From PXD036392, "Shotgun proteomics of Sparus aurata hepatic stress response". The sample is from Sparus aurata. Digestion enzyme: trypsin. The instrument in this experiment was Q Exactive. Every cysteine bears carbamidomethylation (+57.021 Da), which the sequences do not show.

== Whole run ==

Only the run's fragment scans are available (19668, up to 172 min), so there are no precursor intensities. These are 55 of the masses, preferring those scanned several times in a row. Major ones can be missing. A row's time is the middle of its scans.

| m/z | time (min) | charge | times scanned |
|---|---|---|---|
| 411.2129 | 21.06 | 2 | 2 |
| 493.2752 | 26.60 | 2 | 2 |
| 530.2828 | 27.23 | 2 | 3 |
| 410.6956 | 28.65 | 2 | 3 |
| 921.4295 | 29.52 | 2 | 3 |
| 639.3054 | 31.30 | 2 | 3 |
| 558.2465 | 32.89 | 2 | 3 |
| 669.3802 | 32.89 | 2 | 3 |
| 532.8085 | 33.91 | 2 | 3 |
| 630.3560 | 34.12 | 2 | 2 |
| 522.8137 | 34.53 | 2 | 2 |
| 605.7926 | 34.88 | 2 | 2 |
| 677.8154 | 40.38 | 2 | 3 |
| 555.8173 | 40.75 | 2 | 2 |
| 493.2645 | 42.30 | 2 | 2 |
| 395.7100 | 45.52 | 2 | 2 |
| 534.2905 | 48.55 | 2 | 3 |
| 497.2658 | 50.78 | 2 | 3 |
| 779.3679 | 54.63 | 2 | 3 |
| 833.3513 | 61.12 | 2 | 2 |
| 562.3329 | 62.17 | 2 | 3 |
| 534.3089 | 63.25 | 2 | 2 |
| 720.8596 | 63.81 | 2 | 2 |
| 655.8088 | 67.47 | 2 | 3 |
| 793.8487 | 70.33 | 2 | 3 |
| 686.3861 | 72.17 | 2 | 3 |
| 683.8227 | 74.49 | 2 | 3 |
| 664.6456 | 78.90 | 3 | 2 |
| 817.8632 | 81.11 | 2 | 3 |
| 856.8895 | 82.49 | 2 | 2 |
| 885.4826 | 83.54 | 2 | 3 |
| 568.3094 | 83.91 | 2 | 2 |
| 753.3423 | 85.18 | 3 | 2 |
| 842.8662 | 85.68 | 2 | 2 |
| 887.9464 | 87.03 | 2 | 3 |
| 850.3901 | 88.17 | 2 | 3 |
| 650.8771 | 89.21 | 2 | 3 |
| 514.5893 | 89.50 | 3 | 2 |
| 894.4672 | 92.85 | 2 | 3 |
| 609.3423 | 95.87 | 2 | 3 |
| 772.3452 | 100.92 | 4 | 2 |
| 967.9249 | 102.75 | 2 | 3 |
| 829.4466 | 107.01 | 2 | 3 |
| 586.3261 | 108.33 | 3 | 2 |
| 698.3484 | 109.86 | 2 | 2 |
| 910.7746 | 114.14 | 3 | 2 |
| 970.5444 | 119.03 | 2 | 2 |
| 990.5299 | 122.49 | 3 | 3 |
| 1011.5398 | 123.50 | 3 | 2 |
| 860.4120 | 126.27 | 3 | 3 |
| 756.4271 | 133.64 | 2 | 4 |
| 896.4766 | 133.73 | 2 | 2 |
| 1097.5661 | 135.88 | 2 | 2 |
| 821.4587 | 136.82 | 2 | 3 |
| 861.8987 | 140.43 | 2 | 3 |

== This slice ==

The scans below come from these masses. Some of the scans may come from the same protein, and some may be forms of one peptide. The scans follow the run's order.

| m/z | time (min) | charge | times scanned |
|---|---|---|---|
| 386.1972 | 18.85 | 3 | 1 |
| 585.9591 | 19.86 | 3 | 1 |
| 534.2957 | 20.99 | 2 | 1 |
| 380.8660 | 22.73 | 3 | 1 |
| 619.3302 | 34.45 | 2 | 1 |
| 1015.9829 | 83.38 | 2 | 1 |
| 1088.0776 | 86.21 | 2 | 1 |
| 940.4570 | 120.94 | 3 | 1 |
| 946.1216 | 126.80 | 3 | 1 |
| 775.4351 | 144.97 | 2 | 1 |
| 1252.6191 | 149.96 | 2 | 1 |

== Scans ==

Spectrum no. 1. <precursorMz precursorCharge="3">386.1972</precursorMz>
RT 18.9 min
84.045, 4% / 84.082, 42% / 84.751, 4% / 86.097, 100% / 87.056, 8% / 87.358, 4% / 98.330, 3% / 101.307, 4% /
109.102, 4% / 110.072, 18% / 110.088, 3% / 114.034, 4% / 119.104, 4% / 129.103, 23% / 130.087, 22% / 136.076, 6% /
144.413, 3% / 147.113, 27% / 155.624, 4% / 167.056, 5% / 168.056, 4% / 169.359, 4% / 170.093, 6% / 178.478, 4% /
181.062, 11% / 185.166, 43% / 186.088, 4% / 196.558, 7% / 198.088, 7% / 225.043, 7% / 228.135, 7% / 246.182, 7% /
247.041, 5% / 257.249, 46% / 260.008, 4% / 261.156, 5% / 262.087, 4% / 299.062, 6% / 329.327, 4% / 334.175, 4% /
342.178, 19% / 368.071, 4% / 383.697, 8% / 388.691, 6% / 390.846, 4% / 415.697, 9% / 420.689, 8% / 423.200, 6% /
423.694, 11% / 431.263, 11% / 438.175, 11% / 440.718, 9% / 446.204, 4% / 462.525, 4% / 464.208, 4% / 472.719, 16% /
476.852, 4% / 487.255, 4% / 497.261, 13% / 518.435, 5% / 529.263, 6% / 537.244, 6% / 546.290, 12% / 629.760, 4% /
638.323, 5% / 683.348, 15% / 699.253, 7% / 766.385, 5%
Assignments: imm. K-NH3 84.082, imm. L/I 86.097, imm. N 87.056, imm. H 110.072, y1-H2O 129.103, y1-NH3 130.087, y1 147.113, a2 185.166, AN internal 186.088, IN internal 228.135, y2 246.182, NM[Oxidation] internal 262.087, y6(2+) 342.178, y7-CH4SO(2+) 383.697, y7(2+) 415.697, y4 431.263, HDAN internal 438.175, y8-CH4SO(2+) 440.718, y8-NH3(2+) 464.208, y8(2+) 472.719, y9-CH4SO(2+) 497.261, y9(2+) 529.263, y5 546.290, y6 683.348, y7-CH4SO 766.385
Possible identities:
1) VINM[Oxidation]HDANVK - 0.99
From: Mitochondrial import receptor subunit TOM70 (TOMM70, A0A671WCC5)

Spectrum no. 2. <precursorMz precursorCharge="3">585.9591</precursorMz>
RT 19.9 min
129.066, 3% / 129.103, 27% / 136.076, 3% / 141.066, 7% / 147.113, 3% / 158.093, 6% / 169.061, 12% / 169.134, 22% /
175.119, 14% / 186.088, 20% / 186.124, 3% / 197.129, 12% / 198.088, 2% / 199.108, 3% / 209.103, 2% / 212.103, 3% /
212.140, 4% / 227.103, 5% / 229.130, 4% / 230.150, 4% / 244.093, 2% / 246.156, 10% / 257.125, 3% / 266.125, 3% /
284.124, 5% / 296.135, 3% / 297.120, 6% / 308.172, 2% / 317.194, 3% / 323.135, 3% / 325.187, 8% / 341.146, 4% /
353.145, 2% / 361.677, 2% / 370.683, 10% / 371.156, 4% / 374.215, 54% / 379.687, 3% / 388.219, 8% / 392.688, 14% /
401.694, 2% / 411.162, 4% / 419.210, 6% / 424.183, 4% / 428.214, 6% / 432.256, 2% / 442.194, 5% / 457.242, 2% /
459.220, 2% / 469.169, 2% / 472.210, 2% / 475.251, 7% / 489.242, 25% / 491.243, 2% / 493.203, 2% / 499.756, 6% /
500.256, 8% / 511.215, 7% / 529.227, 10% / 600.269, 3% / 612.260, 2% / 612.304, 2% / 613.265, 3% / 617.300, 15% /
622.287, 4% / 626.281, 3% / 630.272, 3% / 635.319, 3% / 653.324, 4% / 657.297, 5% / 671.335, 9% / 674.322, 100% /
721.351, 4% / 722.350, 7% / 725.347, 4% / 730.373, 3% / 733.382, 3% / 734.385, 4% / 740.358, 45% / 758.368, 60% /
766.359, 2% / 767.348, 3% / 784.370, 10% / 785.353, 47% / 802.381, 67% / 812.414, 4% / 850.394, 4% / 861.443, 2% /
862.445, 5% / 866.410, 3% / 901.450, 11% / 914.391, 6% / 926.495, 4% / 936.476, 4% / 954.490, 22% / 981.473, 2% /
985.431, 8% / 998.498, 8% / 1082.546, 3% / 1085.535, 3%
Assignments: GA internal 129.066, y1-NH3 158.093, PV-CO internal 169.134, y1 175.119, QG internal 186.088, PV internal 197.129, TP internal 199.108, b2-H2O 212.140, PE internal 227.103, y2-NH3 229.130, b2 230.150, QD internal 244.093, y2 246.156, PEG internal 284.124, y3 317.194, PVQ internal 325.187, b8-H2O(2+) 370.683, PEGS internal 371.156, y4 374.215, b8(2+) 379.687, y8-H2O(2+) 392.688, y8(2+) 401.694, b9-H2O(2+) 419.210, b9(2+) 428.214, PEGSA internal 442.194, y5-NH3 472.210, y5 489.242, y10-NH3(2+) 491.243, y10(2+) 499.756, PEGSAS internal 529.227, y6-NH3 600.269, y6 617.300, b7-H2O 653.324, y7-NH3 657.297, b7 671.335, y7 674.322, a8 730.373, b8-H2O 740.358, b8 758.368, y8-H2O 784.370, y8-NH3 785.353, y8 802.381, y9 901.450, a10 926.495, b10-H2O 936.476, b10 954.490, y10-NH3 981.473, y10 998.498, b11 1082.546, y11 1085.535
Possible identities:
1) KTPEGSASPVQGQDGAAR - 0.99
From: Mitochondrial import receptor subunit TOM70 (TOMM70, A0A671WCC5)

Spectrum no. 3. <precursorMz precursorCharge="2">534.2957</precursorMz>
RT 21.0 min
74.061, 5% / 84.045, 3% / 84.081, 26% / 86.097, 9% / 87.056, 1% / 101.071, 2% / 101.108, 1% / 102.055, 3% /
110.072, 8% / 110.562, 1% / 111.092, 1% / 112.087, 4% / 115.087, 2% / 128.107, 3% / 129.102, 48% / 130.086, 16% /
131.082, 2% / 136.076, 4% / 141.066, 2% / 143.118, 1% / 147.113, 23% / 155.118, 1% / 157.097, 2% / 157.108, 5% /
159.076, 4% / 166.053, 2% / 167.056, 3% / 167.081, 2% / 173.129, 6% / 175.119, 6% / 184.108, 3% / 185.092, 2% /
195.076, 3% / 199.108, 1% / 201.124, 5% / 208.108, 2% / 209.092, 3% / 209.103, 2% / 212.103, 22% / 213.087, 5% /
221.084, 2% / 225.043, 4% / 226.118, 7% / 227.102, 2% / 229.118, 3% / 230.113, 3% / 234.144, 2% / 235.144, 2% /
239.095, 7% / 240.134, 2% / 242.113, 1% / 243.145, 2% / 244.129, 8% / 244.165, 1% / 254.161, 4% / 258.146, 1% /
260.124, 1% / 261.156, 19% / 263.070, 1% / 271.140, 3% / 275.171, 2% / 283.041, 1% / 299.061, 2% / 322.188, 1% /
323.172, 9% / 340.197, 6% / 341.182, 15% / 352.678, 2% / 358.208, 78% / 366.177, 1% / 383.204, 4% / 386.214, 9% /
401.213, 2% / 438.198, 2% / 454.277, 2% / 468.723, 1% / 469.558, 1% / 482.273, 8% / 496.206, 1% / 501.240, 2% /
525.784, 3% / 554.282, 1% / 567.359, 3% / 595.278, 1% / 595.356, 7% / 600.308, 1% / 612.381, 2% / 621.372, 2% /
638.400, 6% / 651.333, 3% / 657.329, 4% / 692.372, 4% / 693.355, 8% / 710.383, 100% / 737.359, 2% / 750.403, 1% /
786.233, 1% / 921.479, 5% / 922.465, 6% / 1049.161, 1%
Assignments: imm. E-H2O 84.045, imm. K-NH3 84.081, imm. L/I 86.097, imm. N 87.056, imm. K 101.108, imm. E 102.055, imm. R-NH3 112.087, y1-H2O 129.102, y1-NH3 130.086, y1 147.113, PN-CO internal 184.108, DP-CO internal 185.092, PE-CO internal 199.108, EV-CO internal 201.124, PE-H2O internal 209.092, PN internal 212.103, DP internal 213.087, PE internal 227.102, EV internal 229.118, y2-H2O 243.145, y2-NH3 244.129, b2 254.161, y2 261.156, y3-H2O 340.197, y3-NH3 341.182, y3 358.208, b3-NH3 366.177, b3 383.204, a4 454.277, b4 482.273, p-NH3(2+) 525.784, PEVLD internal 554.282, a5 567.359, b5 595.356, PEVLDP internal 651.333, b6-H2O 692.372, b6-NH3 693.355, b6 710.383, b8 921.479
Possible identities:
1) RPEVLDPNK - 0.99
From: Cytochrome b-c1 complex subunit Rieske, mitochondrial (UQCRFS1, A0A0F6MX77)

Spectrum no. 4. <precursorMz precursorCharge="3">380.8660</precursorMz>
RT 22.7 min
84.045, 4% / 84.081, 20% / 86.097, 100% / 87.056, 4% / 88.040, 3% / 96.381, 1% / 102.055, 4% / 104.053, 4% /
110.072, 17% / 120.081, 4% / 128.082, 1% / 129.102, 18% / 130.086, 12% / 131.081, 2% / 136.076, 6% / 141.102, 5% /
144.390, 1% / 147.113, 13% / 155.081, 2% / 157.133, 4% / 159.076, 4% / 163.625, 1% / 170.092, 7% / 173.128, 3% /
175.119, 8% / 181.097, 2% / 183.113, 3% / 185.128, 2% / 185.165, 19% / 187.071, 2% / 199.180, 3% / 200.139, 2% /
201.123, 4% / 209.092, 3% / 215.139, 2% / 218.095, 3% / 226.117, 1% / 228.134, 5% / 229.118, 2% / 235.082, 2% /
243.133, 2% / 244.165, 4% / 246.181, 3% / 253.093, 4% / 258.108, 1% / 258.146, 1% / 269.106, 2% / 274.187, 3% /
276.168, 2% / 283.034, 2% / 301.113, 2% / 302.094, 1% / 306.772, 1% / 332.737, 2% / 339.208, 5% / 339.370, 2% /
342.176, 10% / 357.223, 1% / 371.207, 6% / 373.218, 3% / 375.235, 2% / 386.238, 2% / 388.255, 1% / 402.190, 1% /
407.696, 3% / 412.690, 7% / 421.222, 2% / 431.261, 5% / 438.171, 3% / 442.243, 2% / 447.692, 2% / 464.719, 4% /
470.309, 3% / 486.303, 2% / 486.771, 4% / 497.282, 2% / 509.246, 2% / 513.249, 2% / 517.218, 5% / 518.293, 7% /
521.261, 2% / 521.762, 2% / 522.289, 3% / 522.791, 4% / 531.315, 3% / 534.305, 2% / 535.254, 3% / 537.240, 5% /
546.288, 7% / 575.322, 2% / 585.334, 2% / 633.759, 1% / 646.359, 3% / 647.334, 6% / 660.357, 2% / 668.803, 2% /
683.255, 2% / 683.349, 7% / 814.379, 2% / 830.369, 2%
Relative to scan 1, the neutral mass is about 15.99 Da lighter. Shared peaks include scan 1's y1, y2, y4, y5, y6 and y6(2+). Shifted by that mass, divided by the ion's charge: that scan's y7(2+) to 407.696, y8(2+) to 464.719, y9(2+) to 521.261.
Assignments: imm. K-NH3 84.081, imm. L/I 86.097, imm. N 87.056, imm. D 88.040, imm. M 104.053, imm. H 110.072, y1-H2O 129.102, y1-NH3 130.086, y1 147.113, DA-CO internal 159.076, a2 185.165, DA internal 187.071, IN-CO internal 200.139, IN internal 228.134, y2 246.181, HD internal 253.093, MH internal 269.106, DAN internal 301.113, y6(2+) 342.176, y7(2+) 407.696, y4 431.261, HDAN internal 438.171, y8(2+) 464.719, y9(2+) 521.261, y5 546.288, y6 683.349, y7 814.379
Possible identities:
1) VINMHDANVK - 0.99
From: Mitochondrial import receptor subunit TOM70 (TOMM70, A0A671WCC5)

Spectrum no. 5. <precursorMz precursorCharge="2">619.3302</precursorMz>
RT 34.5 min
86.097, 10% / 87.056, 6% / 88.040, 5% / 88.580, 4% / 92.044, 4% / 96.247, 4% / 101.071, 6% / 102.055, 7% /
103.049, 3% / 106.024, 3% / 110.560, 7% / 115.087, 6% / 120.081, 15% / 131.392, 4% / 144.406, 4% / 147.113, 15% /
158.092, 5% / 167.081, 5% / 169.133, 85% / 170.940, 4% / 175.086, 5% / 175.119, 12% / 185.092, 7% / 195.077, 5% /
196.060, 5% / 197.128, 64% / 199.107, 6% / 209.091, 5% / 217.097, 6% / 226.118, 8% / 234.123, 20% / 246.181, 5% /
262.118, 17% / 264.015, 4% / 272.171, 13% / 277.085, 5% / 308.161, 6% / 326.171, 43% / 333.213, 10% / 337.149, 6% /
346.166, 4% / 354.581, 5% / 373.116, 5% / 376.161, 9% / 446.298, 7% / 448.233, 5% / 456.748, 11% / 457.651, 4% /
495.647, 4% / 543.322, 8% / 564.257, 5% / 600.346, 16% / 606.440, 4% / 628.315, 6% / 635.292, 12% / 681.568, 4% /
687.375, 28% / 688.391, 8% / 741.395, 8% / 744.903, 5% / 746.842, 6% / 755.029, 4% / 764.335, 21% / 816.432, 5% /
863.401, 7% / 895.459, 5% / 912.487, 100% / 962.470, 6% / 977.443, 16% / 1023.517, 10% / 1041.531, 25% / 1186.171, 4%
Assignments: imm. L/I 86.097, imm. Q 101.071, imm. E 102.055, y1-NH3 158.092, a2 169.133, y1 175.119, b2 197.128, PQ internal 226.118, y2 272.171, b3-H2O 308.161, b3 326.171, y9-NH3(2+) 448.233, y9(2+) 456.748, y5 543.322, y6 600.346, y7 687.375, y9-NH3 895.459, y9 912.487, y10-H2O 1023.517, y10 1041.531
Possible identities:
1) PVEPQSGTGLPR - 0.99
From: Mitochondrial import receptor subunit TOM70 (TOMM70, A0A671WCC5)

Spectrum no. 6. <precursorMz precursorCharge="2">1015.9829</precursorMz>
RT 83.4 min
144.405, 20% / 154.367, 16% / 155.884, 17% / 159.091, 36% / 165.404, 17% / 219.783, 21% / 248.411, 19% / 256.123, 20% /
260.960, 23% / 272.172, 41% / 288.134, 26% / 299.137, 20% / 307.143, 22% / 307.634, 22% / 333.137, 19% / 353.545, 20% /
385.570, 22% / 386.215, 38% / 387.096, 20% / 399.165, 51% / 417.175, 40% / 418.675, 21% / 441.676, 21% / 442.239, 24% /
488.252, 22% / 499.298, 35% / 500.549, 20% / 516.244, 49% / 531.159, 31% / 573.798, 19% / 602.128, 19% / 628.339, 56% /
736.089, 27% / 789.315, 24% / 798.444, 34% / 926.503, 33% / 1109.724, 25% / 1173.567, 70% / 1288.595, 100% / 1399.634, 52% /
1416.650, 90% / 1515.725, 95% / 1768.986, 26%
Assignments: imm. W 159.091, y2 272.172, b2 288.134, y3 386.215, b3-H2O 399.165, b3 417.175, a4 488.252, y4 499.298, b4 516.244, y5 628.339, y7 798.444, y8 926.503, y10 1173.567, y11 1288.595, y12-NH3 1399.634, y12 1416.650, y13 1515.725
Possible identities:
1) WTEVVQDCSQAVELNPR - 0.99
From: Mitochondrial import receptor subunit TOM70 (TOMM70, A0A671WCC5)

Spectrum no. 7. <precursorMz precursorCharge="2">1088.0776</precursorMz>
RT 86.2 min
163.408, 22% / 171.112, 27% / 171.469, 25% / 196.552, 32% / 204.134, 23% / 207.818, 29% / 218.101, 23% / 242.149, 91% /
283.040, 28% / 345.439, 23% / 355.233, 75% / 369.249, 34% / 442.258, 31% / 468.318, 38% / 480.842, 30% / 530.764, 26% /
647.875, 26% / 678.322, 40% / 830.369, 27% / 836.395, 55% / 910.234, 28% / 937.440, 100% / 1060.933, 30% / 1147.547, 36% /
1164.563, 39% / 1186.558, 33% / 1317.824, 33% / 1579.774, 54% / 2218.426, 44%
Assignments: b2 171.112, y2 204.134, b3 242.149, b4 355.233, b5 468.318, y6 678.322, y8 836.395, y9 937.440, y11-NH3 1147.547, y11 1164.563, y15 1579.774
Possible identities:
1) AVALLQSQSIQVTGTTCNVGK - 0.99
From: Dehydrogenase/reductase (SDR family) member 4 (dhrs4, A0A671UR37)

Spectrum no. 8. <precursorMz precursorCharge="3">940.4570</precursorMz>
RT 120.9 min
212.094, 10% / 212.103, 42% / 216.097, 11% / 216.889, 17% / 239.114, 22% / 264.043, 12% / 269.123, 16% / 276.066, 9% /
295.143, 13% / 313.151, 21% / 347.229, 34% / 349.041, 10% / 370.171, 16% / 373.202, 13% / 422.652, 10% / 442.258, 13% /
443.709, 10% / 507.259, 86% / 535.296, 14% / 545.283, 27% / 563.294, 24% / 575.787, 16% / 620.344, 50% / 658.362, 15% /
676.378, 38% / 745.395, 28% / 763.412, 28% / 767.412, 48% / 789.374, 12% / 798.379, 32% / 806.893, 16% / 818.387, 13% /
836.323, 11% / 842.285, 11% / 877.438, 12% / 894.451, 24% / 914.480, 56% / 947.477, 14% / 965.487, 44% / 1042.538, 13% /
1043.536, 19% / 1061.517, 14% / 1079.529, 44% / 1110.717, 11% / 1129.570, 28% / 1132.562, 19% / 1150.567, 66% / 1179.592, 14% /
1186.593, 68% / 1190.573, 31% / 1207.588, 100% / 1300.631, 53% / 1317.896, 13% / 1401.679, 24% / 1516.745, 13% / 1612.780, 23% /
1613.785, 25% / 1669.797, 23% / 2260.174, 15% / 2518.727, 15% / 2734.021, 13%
Assignments: PN internal 212.103, NT internal 216.097, b2 239.114, GPN internal 269.123, FF internal 295.143, PNT internal 313.151, y3 347.229, GPNT internal 370.171, b8-H2O(2+) 373.202, y4 507.259, a6 535.296, b6-H2O 545.283, b6 563.294, b12(2+) 575.787, y5 620.344, b7-H2O 658.362, b7 676.378, b8-H2O 745.395, b8 763.412, y6 767.412, y14-NH3(2+) 798.379, y14(2+) 806.893, b9 894.451, y7 914.480, b10-H2O 947.477, b10 965.487, y8 1042.538, b11-H2O 1061.517, b11 1079.529, y9 1129.570, b12-H2O 1132.562, b12 1150.567, a13 1179.592, y10 1186.593, b13 1207.588, y11 1300.631, y12 1401.679, y14 1612.780, y14 M+1 1613.785, y15 1669.797
Possible identities:
1) HTGPGILSMANAGPNTNGSQFFLCTVK - 0.99
From: Peptidyl-prolyl cis-trans isomerase (LOC115592636, A0A671YKH6)

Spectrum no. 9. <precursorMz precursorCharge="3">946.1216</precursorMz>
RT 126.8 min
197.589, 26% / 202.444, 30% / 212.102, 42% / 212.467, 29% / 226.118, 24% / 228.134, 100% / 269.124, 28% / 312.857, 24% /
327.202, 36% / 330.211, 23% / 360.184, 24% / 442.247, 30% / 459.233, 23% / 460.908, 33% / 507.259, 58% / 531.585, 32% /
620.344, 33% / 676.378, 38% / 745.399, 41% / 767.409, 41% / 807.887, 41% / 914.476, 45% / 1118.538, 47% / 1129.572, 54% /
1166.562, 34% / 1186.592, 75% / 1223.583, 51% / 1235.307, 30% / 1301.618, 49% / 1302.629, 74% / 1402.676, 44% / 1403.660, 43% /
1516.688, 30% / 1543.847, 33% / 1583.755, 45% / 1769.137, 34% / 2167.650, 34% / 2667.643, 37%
Compared with scan 8, this peptide measures about 16.99 Da heavier. Shared peaks include that scan's b7, y4, y5, y6, y7, y9 and y10.
Assignments: PN internal 212.102, AGP internal 226.118, GPN internal 269.124, y4 507.259, y5 620.344, b7 676.378, b8-H2O 745.399, y6 767.409, y7 914.476, y9 1129.572, b12 1166.562, y10 1186.592, b13 1223.583, y11 1301.618, b14-H2O 1302.629, y12 1402.676
Possible identities:
1) HTGPGILSM[Oxidation]ANAGPNTN[Deamidated]GSQFFLCTVK - 0.85
From: Peptidyl-prolyl cis-trans isomerase (LOC115592636, A0A671YKH6)

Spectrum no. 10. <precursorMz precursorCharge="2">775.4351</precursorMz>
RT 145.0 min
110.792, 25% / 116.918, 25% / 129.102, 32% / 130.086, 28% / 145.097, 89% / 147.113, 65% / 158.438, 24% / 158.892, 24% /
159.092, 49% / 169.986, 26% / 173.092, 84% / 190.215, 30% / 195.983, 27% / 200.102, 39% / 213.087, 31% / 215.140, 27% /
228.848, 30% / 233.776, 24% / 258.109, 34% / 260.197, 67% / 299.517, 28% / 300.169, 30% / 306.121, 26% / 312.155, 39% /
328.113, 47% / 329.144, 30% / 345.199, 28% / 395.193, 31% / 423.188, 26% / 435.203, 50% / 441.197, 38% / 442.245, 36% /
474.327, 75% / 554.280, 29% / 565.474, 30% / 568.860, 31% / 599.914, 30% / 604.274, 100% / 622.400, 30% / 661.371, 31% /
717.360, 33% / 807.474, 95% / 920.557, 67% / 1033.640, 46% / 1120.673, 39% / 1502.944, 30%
Assignments: y1-H2O 129.102, y1-NH3 130.086, a2 145.097, y1 147.113, imm. W 159.092, b2 173.092, y2 260.197, AQE internal 329.144, WFT internal 435.203, y4 474.327, y6 807.474, y7 920.557, y8 1033.640, y9 1120.673
Possible identities:
1) TAQESLLWFTLIK - 0.99
From: Deoxyribose-phosphate aldolase (DERA, A0A671TPJ9)

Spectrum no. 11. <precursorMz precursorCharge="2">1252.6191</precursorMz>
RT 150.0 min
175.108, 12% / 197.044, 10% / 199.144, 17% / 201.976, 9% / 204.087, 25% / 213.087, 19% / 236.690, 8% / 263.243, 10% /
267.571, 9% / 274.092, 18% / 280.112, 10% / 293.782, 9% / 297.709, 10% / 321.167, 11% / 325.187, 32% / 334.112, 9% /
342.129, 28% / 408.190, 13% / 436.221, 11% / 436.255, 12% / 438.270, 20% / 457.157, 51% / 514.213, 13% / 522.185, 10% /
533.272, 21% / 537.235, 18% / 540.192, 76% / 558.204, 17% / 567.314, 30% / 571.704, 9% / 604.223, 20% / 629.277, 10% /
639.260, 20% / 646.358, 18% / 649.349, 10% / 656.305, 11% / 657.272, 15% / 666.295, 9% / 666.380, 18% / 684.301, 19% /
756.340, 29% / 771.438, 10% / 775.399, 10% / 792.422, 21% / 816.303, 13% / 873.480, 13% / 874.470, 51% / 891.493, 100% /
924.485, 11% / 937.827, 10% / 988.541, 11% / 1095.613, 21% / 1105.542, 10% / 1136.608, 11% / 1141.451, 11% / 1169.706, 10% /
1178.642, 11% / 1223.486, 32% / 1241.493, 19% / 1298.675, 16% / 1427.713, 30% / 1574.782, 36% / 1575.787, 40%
Assignments: y2 175.108, PLN internal 325.187, PDE internal 342.129, PFY internal 408.190, b5 436.255, PLNL internal 438.270, PDED internal 457.157, b6-NH3 533.272, PFYE internal 537.235, PDEDT internal 558.204, PLNLE internal 567.314, b7-NH3 646.358, PDEDTV internal 657.272, PLNLEV internal 666.380, PFYEF internal 684.301, b8-NH3 775.399, b8 792.422, b9-H2O 873.480, b9-NH3 874.470, b9 891.493, b10 988.541, b12 1298.675, b13 1427.713, b14 1574.782, b14 M+1 1575.787
Possible identities:
1) GPAPLNLEVPFYEFPDEDTVVVG - 0.90
From: Cytochrome b-c1 complex subunit Rieske, mitochondrial (UQCRFS1, A0A0F6MX77)

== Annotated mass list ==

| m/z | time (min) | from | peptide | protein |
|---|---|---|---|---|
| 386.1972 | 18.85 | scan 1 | VINM[Oxidation]HDANVK | TOMM70 |
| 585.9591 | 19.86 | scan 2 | KTPEGSASPVQGQDGAAR | TOMM70 |
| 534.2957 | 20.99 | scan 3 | RPEVLDPNK | UQCRFS1 |
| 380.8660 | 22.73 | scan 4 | VINMHDANVK | TOMM70 |
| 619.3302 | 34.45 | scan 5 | PVEPQSGTGLPR | TOMM70 |
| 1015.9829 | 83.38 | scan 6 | WTEVVQDCSQAVELNPR | TOMM70 |
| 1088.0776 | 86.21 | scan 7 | AVALLQSQSIQVTGTTCNVGK | dhrs4 |
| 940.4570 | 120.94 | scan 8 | HTGPGILSMANAGPNTNGSQFFLCTVK | Peptidyl-prolyl cis-trans isomerase (A0A671YKH6) |
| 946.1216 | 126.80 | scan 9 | HTGPGILSM[Oxidation]ANAGPNTN[Deamidated]GSQFFLCTVK | Peptidyl-prolyl cis-trans isomerase (A0A671YKH6) |
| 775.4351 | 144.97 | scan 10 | TAQESLLWFTLIK | DERA |
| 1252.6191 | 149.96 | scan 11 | GPAPLNLEVPFYEFPDEDTVVVG | UQCRFS1 |

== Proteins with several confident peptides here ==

- Scans 1, 2, 4, 5 and 6: 4 peptides of Mitochondrial import receptor subunit TOM70 (TOMM70, A0A671WCC5). These scans cover residues 7-18, 54-71, 140-156 and 326-335 of its 579 residues.
- Scans 3 and 11: 2 peptides of Cytochrome b-c1 complex subunit Rieske, mitochondrial (UQCRFS1, A0A0F6MX77). These scans cover residues 92-100 and 251-273 of its 273 residues.